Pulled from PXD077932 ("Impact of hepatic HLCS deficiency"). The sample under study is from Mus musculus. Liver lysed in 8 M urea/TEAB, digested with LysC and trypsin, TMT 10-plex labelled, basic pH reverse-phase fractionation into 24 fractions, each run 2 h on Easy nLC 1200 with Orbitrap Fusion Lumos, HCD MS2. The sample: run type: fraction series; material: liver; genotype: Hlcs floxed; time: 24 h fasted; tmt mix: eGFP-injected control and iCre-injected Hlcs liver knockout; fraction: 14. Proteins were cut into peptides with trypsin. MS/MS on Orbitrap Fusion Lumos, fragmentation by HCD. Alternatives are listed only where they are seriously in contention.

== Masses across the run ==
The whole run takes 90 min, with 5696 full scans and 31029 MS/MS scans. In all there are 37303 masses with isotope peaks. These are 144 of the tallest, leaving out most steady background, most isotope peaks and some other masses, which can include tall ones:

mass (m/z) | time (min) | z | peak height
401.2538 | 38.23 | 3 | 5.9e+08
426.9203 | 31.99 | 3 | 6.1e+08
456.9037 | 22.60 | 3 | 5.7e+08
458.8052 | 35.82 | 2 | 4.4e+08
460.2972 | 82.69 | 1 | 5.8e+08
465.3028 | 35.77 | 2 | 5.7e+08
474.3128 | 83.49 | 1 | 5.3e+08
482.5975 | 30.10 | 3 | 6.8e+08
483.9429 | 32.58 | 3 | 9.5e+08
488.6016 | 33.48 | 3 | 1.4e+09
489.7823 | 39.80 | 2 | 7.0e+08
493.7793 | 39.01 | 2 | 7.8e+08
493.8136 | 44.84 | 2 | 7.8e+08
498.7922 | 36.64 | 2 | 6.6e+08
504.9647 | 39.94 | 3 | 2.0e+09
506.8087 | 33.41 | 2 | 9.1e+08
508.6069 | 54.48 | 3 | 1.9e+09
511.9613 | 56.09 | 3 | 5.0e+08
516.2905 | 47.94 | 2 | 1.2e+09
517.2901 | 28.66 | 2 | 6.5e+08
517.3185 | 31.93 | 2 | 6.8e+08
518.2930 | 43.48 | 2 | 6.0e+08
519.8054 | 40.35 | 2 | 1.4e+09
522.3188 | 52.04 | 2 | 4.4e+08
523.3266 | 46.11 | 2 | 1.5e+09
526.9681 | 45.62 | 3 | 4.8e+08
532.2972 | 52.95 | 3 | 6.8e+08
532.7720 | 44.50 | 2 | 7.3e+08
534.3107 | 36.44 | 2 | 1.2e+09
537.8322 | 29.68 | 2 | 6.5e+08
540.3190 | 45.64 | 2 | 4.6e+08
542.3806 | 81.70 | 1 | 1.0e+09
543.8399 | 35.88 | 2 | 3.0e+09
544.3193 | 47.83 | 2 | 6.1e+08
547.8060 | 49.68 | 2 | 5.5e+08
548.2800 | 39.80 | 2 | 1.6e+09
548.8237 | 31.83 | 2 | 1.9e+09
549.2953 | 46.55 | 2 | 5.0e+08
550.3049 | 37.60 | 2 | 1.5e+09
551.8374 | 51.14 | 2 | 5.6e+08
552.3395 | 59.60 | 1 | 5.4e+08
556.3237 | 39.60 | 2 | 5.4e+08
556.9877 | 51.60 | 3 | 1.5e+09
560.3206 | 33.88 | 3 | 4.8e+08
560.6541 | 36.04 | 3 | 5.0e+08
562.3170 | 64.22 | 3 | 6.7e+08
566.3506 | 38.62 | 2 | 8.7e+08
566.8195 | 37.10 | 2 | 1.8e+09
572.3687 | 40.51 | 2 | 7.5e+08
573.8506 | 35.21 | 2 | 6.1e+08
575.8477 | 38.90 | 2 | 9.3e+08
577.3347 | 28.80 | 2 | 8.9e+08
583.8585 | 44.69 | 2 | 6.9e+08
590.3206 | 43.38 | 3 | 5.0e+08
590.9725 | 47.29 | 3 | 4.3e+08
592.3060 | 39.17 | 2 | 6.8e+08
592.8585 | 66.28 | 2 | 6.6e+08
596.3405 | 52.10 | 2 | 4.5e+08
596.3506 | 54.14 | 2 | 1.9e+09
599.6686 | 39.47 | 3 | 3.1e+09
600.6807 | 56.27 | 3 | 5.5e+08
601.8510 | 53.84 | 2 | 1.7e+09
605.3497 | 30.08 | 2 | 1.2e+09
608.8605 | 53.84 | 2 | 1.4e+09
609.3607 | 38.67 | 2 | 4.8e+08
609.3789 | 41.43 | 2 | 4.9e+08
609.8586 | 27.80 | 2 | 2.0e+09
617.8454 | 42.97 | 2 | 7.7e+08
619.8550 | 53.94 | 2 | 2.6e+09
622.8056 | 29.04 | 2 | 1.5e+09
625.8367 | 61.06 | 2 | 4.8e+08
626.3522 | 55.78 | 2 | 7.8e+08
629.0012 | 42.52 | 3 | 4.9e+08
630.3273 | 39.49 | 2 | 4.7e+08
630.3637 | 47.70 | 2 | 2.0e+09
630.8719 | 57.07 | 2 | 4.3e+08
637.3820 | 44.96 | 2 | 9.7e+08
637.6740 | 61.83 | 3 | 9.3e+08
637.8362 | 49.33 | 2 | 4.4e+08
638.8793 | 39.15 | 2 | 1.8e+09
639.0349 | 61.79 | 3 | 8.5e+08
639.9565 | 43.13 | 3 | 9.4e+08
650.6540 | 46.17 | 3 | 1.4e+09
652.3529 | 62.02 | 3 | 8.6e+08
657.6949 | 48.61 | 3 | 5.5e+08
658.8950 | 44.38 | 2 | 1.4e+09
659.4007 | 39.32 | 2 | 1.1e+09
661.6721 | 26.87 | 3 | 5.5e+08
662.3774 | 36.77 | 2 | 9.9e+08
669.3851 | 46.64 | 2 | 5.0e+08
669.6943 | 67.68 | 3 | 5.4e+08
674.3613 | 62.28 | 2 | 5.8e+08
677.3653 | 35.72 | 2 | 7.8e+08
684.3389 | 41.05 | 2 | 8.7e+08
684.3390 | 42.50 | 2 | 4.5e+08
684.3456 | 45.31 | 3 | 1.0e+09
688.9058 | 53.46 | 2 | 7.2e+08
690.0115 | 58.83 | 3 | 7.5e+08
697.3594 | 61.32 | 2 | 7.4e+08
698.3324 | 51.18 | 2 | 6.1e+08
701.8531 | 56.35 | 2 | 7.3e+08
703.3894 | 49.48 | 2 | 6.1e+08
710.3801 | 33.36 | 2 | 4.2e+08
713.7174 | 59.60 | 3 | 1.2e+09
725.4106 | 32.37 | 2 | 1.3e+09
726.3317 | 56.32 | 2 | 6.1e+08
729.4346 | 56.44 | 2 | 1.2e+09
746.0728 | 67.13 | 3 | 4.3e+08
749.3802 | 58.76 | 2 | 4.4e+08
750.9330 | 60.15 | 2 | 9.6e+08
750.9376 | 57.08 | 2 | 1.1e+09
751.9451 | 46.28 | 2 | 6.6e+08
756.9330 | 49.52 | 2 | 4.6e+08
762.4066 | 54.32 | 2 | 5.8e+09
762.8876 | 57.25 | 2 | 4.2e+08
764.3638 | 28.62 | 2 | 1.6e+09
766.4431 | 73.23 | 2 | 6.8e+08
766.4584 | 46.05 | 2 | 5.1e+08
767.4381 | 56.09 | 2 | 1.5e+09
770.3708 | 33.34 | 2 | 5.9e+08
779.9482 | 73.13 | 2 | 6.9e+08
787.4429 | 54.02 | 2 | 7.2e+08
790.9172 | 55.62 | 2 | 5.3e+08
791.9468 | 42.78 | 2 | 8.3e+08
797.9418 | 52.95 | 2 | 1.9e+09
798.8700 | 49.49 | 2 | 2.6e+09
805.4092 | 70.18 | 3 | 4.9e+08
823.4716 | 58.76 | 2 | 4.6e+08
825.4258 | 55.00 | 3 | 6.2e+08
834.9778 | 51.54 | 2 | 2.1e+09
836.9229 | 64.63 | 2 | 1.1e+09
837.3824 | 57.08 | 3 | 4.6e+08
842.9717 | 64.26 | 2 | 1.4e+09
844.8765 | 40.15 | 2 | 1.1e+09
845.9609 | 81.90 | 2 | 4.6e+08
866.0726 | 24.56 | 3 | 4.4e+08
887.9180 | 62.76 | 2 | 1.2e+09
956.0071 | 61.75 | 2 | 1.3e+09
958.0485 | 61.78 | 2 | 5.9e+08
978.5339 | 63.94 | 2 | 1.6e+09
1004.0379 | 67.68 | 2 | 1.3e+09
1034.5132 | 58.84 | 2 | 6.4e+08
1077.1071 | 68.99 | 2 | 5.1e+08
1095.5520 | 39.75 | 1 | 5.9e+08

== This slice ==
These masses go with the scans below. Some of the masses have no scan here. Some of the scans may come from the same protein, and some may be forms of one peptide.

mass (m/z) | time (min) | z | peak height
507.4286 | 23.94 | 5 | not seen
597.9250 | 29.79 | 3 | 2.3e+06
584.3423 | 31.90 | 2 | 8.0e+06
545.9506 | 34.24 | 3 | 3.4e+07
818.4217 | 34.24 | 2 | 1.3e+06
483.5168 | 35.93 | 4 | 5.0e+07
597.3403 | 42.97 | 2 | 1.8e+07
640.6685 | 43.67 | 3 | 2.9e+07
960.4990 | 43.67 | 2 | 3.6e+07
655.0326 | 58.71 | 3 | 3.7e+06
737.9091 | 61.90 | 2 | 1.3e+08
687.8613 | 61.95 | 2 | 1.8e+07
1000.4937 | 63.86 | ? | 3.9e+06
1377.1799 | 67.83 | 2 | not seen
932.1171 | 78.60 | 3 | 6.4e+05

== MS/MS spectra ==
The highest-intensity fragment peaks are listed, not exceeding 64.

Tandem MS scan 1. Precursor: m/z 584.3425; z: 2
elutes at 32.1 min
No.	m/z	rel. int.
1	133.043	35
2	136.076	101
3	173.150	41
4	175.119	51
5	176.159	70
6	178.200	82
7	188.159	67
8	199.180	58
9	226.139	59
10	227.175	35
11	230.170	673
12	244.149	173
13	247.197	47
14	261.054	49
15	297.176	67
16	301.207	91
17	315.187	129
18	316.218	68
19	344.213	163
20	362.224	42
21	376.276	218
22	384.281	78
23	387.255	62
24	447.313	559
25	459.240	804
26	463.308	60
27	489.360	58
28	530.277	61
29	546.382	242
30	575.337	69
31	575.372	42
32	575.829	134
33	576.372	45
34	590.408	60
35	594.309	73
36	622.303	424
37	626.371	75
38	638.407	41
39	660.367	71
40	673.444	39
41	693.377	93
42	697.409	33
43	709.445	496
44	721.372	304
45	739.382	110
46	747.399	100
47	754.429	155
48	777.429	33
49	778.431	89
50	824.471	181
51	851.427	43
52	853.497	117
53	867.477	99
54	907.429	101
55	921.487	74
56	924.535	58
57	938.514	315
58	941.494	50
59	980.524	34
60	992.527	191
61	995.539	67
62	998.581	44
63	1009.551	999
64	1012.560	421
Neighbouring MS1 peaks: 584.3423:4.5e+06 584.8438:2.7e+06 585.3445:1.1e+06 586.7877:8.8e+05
Proposed sequence: not identified

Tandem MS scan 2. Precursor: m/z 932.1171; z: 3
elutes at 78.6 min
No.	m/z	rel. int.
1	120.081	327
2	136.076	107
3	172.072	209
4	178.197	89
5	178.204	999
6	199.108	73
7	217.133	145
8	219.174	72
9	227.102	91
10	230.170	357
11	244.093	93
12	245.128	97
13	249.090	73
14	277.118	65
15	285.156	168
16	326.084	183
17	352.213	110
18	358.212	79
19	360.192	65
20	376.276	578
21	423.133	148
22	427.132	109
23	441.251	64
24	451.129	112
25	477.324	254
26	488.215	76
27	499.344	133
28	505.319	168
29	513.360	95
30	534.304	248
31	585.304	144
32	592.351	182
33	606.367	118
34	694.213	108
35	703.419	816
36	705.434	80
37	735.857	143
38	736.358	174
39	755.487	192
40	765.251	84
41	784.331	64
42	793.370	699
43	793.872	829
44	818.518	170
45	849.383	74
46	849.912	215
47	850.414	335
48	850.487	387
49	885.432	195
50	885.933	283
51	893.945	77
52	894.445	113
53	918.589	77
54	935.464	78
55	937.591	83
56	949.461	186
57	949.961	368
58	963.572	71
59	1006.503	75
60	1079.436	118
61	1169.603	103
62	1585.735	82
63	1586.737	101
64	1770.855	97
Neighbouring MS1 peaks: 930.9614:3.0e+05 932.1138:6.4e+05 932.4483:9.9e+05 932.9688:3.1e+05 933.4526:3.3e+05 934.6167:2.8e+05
Proposed sequence: (+229.16)-GREPEEIEWDDLAQLPFLTM(+15.99)C(+57.02)
Confidence in the match: probable
Fragment matches: 326.084 is y2, 427.132 is y3, 784.331 is y6, 1169.603 is b8, 585.304 is b8^2+, 735.857 is b10^2+, 1585.735 is b11, 793.370 is b11^2+, 849.912 is b12^2+, 885.432 is b13^2+, 949.461 is b14^2+, 120.081 is Imm-F, 230.170 is cleaved tag, 736.358 is b10^2+ iso1, 793.872 is b11^2+ iso1, 850.414 is b12^2+ iso1, 885.933 is b13^2+ iso1, 949.961 is b14^2+ iso1, 1586.737 is b11 iso1

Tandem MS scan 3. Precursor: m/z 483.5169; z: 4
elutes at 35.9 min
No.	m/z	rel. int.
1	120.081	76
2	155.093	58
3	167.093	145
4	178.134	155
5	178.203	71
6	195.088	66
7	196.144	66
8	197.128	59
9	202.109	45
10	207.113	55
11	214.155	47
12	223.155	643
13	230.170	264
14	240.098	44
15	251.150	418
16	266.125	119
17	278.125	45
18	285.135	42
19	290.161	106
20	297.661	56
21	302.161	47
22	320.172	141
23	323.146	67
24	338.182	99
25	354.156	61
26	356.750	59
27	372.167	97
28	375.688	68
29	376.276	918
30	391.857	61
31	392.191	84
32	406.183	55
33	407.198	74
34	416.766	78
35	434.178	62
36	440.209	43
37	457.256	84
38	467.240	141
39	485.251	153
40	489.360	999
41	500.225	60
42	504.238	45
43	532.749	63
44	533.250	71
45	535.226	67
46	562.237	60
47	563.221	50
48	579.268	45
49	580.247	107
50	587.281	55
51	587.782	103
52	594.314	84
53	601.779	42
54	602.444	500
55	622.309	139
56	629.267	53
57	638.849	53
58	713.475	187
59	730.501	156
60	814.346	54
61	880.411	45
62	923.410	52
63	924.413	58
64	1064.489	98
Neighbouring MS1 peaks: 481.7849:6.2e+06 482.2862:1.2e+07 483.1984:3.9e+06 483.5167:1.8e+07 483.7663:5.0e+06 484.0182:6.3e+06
Proposed sequence: HISFHQEQGHQLLK(+229.16)
Confidence in the match: secure
Fragment matches: 376.276 is y1, 489.360 is y2, 602.444 is y3, 730.501 is y4, 251.150 is b2, 338.182 is b3, 485.251 is b4, 622.309 is b5, 375.688 is b6^2+, 440.209 is b7^2+, 504.238 is b8^2+, 1064.489 is b9, 532.749 is b9^2+, 713.475 is y4-17, 320.172 is b3-18, 467.240 is b4-18, 223.155 is a2, 457.256 is a4, 594.314 is a5, 167.093 is internal-GH-28, 195.088 is internal-GH, 266.125 is internal-HQ, 285.135 is internal-FH, 323.146 is internal-QGH, 354.156 is internal-SFH-18, 372.167 is internal-SFH, 500.225 is internal-SFHQ, 120.081 is Imm-F, 230.170 is cleaved tag, 533.250 is b9^2+ iso1

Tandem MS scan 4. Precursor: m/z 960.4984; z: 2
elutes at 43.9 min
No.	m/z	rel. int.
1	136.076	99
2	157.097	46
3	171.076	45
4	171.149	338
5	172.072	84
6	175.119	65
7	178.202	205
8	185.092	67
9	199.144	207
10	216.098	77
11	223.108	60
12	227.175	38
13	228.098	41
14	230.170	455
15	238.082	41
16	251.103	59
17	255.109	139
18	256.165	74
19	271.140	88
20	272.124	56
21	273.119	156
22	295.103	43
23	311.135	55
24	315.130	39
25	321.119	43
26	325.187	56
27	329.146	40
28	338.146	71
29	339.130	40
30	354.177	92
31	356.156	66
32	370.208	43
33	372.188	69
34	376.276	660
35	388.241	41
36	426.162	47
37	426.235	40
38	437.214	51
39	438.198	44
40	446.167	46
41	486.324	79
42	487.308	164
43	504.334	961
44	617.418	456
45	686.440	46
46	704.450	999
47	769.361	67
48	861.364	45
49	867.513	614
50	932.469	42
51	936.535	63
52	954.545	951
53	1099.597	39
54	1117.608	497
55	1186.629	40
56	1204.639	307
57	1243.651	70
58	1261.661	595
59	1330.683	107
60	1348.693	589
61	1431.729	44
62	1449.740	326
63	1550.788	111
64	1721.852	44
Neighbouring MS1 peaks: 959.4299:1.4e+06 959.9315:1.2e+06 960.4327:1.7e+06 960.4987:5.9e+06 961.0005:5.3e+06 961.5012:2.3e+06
Proposed sequence: VVGNTTSGSYSYSIQK(+229.16)
Confidence in the match: secure
Fragment matches: 376.276 is y1, 504.334 is y2, 617.418 is y3, 704.450 is y4, 867.513 is y5, 954.545 is y6, 1117.608 is y7, 1204.639 is y8, 1261.661 is y9, 1348.693 is y10, 1449.740 is y11, 1550.788 is y12, 1721.852 is y14, 199.144 is b2, 256.165 is b3, 370.208 is b4, 486.324 is y2-18, 487.308 is y2-17, 686.440 is y4-18, 936.535 is y6-18, 1099.597 is y7-18, 1186.629 is y8-18, 1243.651 is y9-18, 1330.683 is y10-18, 1431.729 is y11-18, 171.149 is a2, 157.097 is internal-VG, 172.072 is internal-GN, 216.098 is internal-NT, 223.108 is internal-SY-28, 251.103 is internal-SY, 255.109 is internal-GNT-18, 271.140 is internal-VGN, 273.119 is internal-GNT, 372.188 is internal-VGNT, 136.076 is Imm-Y, 230.170 is cleaved tag

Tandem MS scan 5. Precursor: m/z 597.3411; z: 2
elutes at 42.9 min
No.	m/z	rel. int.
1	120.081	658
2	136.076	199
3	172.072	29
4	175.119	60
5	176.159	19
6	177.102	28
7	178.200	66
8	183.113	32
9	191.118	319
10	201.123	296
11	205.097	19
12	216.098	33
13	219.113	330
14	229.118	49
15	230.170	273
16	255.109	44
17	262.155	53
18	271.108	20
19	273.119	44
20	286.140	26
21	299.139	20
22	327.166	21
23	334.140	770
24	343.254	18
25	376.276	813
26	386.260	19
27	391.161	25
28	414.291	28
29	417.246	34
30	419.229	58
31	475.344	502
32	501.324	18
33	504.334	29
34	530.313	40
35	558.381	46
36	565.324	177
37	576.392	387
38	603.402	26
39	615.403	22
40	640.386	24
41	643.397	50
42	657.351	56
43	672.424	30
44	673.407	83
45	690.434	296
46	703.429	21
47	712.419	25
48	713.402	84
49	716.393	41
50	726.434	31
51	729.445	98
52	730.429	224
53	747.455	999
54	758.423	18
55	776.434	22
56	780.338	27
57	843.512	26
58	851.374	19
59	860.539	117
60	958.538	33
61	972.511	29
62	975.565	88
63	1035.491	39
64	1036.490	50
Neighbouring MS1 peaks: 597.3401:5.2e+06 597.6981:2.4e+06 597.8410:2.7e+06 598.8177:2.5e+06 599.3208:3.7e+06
Proposed sequence: FADIGNTVK(+229.16)
Confidence in the match: secure
Fragment matches: 376.276 is y1, 475.344 is y2, 576.392 is y3, 690.434 is y4, 747.455 is y5, 860.539 is y6, 975.565 is y7, 219.113 is b2, 334.140 is b3, 558.381 is y3-18, 672.424 is y4-18, 673.407 is y4-17, 729.445 is y5-18, 730.429 is y5-17, 843.512 is y6-17, 958.538 is y7-17, 191.118 is a2, 172.072 is internal-GN, 183.113 is internal-TV-18, 201.123 is internal-TV, 216.098 is internal-NT, 229.118 is internal-DI, 255.109 is internal-GNT-18, 273.119 is internal-GNT, 286.140 is internal-DIG, 120.081 is Imm-F, 230.170 is cleaved tag

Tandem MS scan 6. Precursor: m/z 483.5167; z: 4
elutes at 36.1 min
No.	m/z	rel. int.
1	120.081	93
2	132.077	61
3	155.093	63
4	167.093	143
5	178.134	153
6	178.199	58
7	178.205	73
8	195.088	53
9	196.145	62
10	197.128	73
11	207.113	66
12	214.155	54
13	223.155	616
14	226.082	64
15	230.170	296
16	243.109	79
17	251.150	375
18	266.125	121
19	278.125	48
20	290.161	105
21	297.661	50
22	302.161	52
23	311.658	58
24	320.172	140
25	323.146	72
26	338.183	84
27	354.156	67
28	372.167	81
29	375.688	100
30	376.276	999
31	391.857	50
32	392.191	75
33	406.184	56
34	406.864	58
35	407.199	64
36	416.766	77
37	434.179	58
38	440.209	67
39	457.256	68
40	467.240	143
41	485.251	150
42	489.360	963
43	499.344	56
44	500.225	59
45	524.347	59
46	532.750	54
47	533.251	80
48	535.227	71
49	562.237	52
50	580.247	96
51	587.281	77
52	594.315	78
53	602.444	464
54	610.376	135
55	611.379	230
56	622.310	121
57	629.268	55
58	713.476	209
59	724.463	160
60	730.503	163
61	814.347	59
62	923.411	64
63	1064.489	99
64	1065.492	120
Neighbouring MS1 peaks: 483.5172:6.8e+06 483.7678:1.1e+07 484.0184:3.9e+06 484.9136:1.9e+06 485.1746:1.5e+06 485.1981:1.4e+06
Same precursor as scan 3 and at about the same time. The peaks in common include scan 3's b6^2+, b7^2+, b9, b9^2+, y1, y2, y3 and y4.
Proposed sequence: HISFHQEQGHQLLK(+229.16)
Confidence in the match: secure
Fragment matches: 376.276 is y1, 489.360 is y2, 602.444 is y3, 730.503 is y4, 251.150 is b2, 338.183 is b3, 485.251 is b4, 622.310 is b5, 311.658 is b5^2+, 375.688 is b6^2+, 440.209 is b7^2+, 1064.489 is b9, 532.750 is b9^2+, 713.476 is y4-17, 320.172 is b3-18, 467.240 is b4-18, 223.155 is a2, 457.256 is a4, 594.315 is a5, 167.093 is internal-GH-28, 195.088 is internal-GH, 266.125 is internal-HQ, 323.146 is internal-QGH, 354.156 is internal-SFH-18, 372.167 is internal-SFH, 500.225 is internal-SFHQ, 120.081 is Imm-F, 230.170 is cleaved tag, 1065.492 is b9 iso1

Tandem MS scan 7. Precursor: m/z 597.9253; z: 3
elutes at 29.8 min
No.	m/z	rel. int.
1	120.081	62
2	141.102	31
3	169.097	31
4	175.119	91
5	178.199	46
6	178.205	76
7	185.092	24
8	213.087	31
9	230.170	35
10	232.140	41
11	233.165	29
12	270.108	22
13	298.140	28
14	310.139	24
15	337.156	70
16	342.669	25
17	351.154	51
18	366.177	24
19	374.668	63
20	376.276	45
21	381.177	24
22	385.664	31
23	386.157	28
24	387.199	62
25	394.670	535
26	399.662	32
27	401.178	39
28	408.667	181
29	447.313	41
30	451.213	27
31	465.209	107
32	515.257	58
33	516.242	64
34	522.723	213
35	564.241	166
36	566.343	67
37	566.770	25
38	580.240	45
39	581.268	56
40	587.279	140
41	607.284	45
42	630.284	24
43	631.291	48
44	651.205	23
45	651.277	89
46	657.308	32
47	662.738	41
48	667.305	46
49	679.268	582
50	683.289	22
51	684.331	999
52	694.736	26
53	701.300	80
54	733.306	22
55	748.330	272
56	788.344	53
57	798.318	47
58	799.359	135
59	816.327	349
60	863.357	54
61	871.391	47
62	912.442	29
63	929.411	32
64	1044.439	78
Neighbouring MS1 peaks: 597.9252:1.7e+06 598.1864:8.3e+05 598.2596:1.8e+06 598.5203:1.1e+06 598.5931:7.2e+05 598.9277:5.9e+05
Proposed sequence: DERYDHLDPAEM(+15.99)ER
Confidence in the match: secure
Fragment matches: 175.119 is y1, 580.240 is y4, 651.277 is y5, 748.330 is y6, 374.668 is y6^2+, 863.357 is y7, 401.178 is b3, 564.241 is b4, 679.268 is b5, 816.327 is b6, 408.667 is b6^2+, 929.411 is b7, 465.209 is b7^2+, 1044.439 is b8, 522.723 is b8^2+, 387.199 is y3-64, 516.242 is y4-64, 587.279 is y5-64, 684.331 is y6-64, 342.669 is y6-64^2+, 799.359 is y7-64, 912.442 is y8-64, 798.318 is b6-18, 399.662 is b6-18^2+, 141.102 is internal-PA-28, 169.097 is internal-PA, 185.092 is internal-DP-28, 213.087 is internal-DP, 298.140 is internal-PAE, 366.177 is internal-DHL

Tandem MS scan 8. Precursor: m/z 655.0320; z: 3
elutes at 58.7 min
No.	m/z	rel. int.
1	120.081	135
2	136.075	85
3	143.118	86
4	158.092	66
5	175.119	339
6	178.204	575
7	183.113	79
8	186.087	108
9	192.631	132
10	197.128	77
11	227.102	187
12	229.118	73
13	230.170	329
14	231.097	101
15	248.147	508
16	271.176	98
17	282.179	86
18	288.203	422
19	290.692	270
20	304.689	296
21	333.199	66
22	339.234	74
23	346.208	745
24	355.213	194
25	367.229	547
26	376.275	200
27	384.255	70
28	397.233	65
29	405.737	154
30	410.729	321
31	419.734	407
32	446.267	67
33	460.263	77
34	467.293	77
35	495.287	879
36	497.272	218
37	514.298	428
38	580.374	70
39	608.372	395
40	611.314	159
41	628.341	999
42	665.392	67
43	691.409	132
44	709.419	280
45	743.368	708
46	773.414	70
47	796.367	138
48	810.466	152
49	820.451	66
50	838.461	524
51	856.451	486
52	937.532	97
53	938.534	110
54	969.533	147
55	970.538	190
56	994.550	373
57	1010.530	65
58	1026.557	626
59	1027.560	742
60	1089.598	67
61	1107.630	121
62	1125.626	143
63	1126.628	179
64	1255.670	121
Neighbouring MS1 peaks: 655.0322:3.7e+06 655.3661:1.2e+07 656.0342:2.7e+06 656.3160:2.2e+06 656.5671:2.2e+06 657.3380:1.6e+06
Proposed sequence: (+229.16)-HQLTEVGLLDNPELR
Confidence in the match: secure
Fragment matches: 175.119 is y1, 288.203 is y2, 514.298 is y4, 628.341 is y5, 743.368 is y6, 856.451 is y7, 969.533 is y8, 1026.557 is y9, 1125.626 is y10, 367.229 is b1, 495.287 is b2, 248.147 is b2^2+, 608.372 is b3, 304.689 is b3^2+, 709.419 is b4, 355.213 is b4^2+, 838.461 is b5, 419.734 is b5^2+, 937.532 is b6, 994.550 is b7, 1107.630 is b8, 158.092 is y1-17, 271.176 is y2-17, 497.272 is y4-17, 611.314 is y5-17, 691.409 is b4-18, 346.208 is b4-18^2+, 820.451 is b5-18, 410.729 is b5-18^2+, 460.263 is b6-18^2+, 339.234 is a1, 467.293 is a2, 580.374 is a3, 810.466 is a5, 227.102 is internal-PE, 229.118 is internal-EV, 231.097 is internal-TE, 230.170 is cleaved tag, 938.534 is b6 iso1, 1027.560 is y9 iso1, 1126.628 is y10 iso1

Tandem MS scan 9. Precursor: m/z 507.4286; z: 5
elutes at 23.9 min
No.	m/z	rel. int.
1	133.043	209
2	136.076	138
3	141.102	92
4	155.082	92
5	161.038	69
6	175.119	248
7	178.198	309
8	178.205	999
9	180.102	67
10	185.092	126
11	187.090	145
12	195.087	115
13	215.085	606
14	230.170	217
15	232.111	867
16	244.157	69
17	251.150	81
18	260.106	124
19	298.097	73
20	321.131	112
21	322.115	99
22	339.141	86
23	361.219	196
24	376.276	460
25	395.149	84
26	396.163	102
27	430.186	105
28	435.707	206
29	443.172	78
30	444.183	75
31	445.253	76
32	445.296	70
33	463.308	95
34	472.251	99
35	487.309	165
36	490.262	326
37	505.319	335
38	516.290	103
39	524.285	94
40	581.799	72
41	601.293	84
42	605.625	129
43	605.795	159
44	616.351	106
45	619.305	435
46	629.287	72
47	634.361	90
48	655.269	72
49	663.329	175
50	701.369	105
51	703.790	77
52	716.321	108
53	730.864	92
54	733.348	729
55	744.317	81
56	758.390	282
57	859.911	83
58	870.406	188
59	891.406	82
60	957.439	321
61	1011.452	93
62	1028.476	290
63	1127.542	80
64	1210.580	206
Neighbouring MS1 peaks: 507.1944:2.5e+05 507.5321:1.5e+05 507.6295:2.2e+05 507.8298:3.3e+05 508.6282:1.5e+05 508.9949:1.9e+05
Proposed sequence: C(+57.02)VSNHGPPC(+57.02)HLM(+15.99)VASHNEESVR
Confidence in the match: probable
Fragment matches: 175.119 is y1, 361.219 is y3, 490.262 is y4, 619.305 is y5, 733.348 is y6, 870.406 is y7, 435.707 is y7^2+, 957.439 is y8, 1028.476 is y9, 1127.542 is y10, 891.406 is y15^2+, 260.106 is b2, 703.790 is b12^2+, 472.251 is y4-18, 601.293 is y5-18, 716.321 is y6-17, 1011.452 is y9-17, 1210.580 is y11-64, 443.172 is b4-18, 744.317 is b13-18^2+, 133.043 is a1, 232.111 is a2, 155.082 is internal-GP, 195.087 is internal-HG, 251.150 is internal-HL, 298.097 is internal-C(+57.02)H, 321.131 is internal-SNH-18, 339.141 is internal-SNH, 395.149 is internal-PC(+57.02)H, 396.163 is internal-SNHG, 655.269 is internal-PC(+57.02)HLM(+15.99)

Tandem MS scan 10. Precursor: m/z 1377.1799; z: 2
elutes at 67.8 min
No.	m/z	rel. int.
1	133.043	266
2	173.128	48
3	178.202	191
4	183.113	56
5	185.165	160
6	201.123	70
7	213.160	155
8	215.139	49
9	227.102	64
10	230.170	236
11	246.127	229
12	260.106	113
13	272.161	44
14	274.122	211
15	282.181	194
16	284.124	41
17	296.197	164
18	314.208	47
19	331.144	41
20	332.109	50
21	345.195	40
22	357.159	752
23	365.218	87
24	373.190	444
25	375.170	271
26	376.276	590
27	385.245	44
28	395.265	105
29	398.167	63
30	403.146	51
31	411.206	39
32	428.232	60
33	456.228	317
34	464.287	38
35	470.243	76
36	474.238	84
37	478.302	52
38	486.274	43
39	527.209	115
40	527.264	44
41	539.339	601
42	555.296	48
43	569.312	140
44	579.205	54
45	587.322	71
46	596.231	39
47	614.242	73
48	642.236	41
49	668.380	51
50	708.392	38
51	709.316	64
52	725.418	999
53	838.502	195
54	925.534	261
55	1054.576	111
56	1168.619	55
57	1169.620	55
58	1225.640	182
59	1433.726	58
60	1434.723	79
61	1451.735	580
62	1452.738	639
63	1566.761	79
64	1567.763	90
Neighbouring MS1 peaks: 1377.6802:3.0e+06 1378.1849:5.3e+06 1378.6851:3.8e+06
Proposed sequence: LVC(+57.02)LTVATDDVDPEGNESIWYK(+229.16)
Confidence in the match: secure
Fragment matches: 376.276 is y1, 539.339 is y2, 725.418 is y3, 838.502 is y4, 925.534 is y5, 1054.576 is y6, 1168.619 is y7, 1225.640 is y8, 1451.735 is y10, 1566.761 is y11, 213.160 is b2, 373.190 is b3, 486.274 is b4, 587.322 is b5, 708.392 is y3-17, 1433.726 is y10-18, 569.312 is b5-18, 668.380 is b6-18, 185.165 is a2, 345.195 is a3, 173.128 is internal-TV-28, 183.113 is internal-TV-18, 201.123 is internal-TV, 215.139 is internal-LT, 227.102 is internal-PE, 246.127 is internal-C(+57.02)L-28, 260.106 is internal-VC(+57.02), 272.161 is internal-TVA, 274.122 is internal-C(+57.02)L, 284.124 is internal-PEG, 296.197 is internal-LTV-18, 314.208 is internal-LTV, 332.109 is internal-TDD, 357.159 is internal-C(+57.02)LT-18, 375.170 is internal-C(+57.02)LT, 385.245 is internal-LTVA, 398.167 is internal-PEGN, 403.146 is internal-ATDD, 474.238 is internal-VC(+57.02)LT, 527.209 is internal-PEGNE, 614.242 is internal-PEGNES, 133.043 is Imm-C(cam), 230.170 is cleaved tag, 1169.620 is y7 iso1, 1434.723 is y10-18 iso1, 1452.738 is y10 iso1, 1567.763 is y11 iso1

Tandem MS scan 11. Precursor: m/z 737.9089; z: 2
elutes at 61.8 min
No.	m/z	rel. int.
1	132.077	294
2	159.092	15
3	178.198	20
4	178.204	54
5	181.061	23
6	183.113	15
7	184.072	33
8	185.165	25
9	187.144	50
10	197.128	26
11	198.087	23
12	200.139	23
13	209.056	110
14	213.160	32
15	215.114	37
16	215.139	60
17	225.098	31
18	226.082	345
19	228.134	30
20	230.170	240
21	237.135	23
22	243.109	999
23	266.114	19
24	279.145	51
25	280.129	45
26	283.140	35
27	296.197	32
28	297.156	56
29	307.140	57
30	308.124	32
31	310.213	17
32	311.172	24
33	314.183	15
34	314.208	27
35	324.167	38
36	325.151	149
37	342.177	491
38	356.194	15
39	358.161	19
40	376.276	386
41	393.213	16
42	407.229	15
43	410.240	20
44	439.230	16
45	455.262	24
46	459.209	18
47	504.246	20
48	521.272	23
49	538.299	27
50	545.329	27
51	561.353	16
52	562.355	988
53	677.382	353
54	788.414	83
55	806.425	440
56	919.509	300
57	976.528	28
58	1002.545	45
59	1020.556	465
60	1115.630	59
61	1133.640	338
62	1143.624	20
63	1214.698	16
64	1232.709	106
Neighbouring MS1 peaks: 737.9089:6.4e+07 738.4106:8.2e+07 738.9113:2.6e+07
Proposed sequence: NQVLTLEDWK(+229.16)
Confidence in the match: secure
Fragment matches: 376.276 is y1, 562.355 is y2, 677.382 is y3, 806.425 is y4, 919.509 is y5, 1020.556 is y6, 1133.640 is y7, 1232.709 is y8, 243.109 is b2, 342.177 is b3, 455.262 is b4, 545.329 is y2-17, 788.414 is y4-18, 1002.545 is y6-18, 1115.630 is y7-18, 1214.698 is y8-18, 225.098 is b2-18, 226.082 is b2-17, 324.167 is b3-18, 325.151 is b3-17, 538.299 is b5-18, 215.114 is a2, 314.183 is a3, 185.165 is internal-VL-28, 187.144 is internal-LT-28, 197.128 is internal-LT-18, 200.139 is internal-QV-28, 213.160 is internal-VL, 215.139 is internal-LT, 228.134 is internal-QV, 296.197 is internal-VLT-18, 314.208 is internal-VLT, 358.161 is internal-LED, 459.209 is internal-TLED, 159.092 is Imm-W, 230.170 is cleaved tag

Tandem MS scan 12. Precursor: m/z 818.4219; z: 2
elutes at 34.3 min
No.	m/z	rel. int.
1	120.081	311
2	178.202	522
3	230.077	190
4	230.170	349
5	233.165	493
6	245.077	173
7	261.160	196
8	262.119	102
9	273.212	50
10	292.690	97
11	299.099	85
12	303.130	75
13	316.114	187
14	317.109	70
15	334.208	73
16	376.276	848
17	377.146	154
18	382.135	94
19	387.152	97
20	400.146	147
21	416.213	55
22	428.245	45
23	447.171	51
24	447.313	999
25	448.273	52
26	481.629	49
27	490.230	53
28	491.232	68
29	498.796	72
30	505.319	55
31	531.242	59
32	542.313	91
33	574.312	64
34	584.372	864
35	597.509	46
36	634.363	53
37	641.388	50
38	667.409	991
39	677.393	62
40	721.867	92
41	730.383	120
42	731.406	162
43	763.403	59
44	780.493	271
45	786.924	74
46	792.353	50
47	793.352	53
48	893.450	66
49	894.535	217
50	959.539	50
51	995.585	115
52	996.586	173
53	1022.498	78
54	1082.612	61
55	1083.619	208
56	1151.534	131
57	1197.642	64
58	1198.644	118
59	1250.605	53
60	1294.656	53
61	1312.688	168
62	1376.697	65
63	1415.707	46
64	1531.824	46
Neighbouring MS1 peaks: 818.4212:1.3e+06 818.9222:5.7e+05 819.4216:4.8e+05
Proposed sequence: IFNDSTNIM(+15.99)HAK(+229.16)
Confidence in the match: secure
Fragment matches: 376.276 is y1, 447.313 is y2, 584.372 is y3, 731.406 is y4, 261.160 is b2, 490.230 is b4, 792.353 is b7, 667.409 is y4-64, 780.493 is y5-64, 894.535 is y6-64, 995.585 is y7-64, 1082.612 is y8-64, 1197.642 is y9-64, 233.165 is a2, 299.099 is internal-NDS-18, 303.130 is internal-STN, 317.109 is internal-NDS, 377.146 is internal-FND, 416.213 is internal-STNI, 120.081 is Imm-F, 230.170 is cleaved tag

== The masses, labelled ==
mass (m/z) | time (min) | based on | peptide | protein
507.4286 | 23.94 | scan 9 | C(+57.02)VSNHGPPC(+57.02)HLM(+15.99)VASHNEESVR | Prodh2
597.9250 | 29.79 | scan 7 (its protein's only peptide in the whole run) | DERYDHLDPAEM(+15.99)ER | Hspa4l (rests on one peptide)
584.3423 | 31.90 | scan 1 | unknown | -
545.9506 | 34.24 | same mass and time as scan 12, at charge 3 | IFNDSTNIM(+15.99)HAK(+229.16) | Cyp4f14
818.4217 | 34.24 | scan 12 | IFNDSTNIM(+15.99)HAK(+229.16) | Cyp4f14
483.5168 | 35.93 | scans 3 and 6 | HISFHQEQGHQLLK(+229.16) | Tpmt
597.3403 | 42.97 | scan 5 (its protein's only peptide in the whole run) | FADIGNTVK(+229.16) | Umps (rests on one peptide)
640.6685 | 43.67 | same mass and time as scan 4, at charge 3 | VVGNTTSGSYSYSIQK(+229.16) | Dmgdh
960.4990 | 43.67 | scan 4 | VVGNTTSGSYSYSIQK(+229.16) | Dmgdh
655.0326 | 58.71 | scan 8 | (+229.16)-HQLTEVGLLDNPELR | Fbxo22
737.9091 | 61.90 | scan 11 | NQVLTLEDWK(+229.16) | Tpmt
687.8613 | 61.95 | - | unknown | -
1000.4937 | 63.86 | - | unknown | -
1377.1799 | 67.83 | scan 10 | LVC(+57.02)LTVATDDVDPEGNESIWYK(+229.16) | Dmgdh
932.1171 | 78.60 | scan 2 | (+229.16)-GREPEEIEWDDLAQLPFLTM(+15.99)C(+57.02) | Cyp4f14

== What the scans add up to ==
- Scans 2 and 12: 2 peptides of Leukotriene-B4 omega-hydroxylase 3 (Cyp4f14, Q9EP75). These scans cover residues 166-177 and 364-384 of its 524 residues.
- Scans 3, 6 and 11: 2 peptides of Thiopurine S-methyltransferase (Tpmt, O55060). These scans cover residues 16-25 and 32-45 of its 240 residues.
- Scans 4 and 10: 2 peptides of Dimethylglycine dehydrogenase, mitochondrial (Dmgdh, Q9DBT9). These scans cover residues 765-786 and 789-804 of its 869 residues.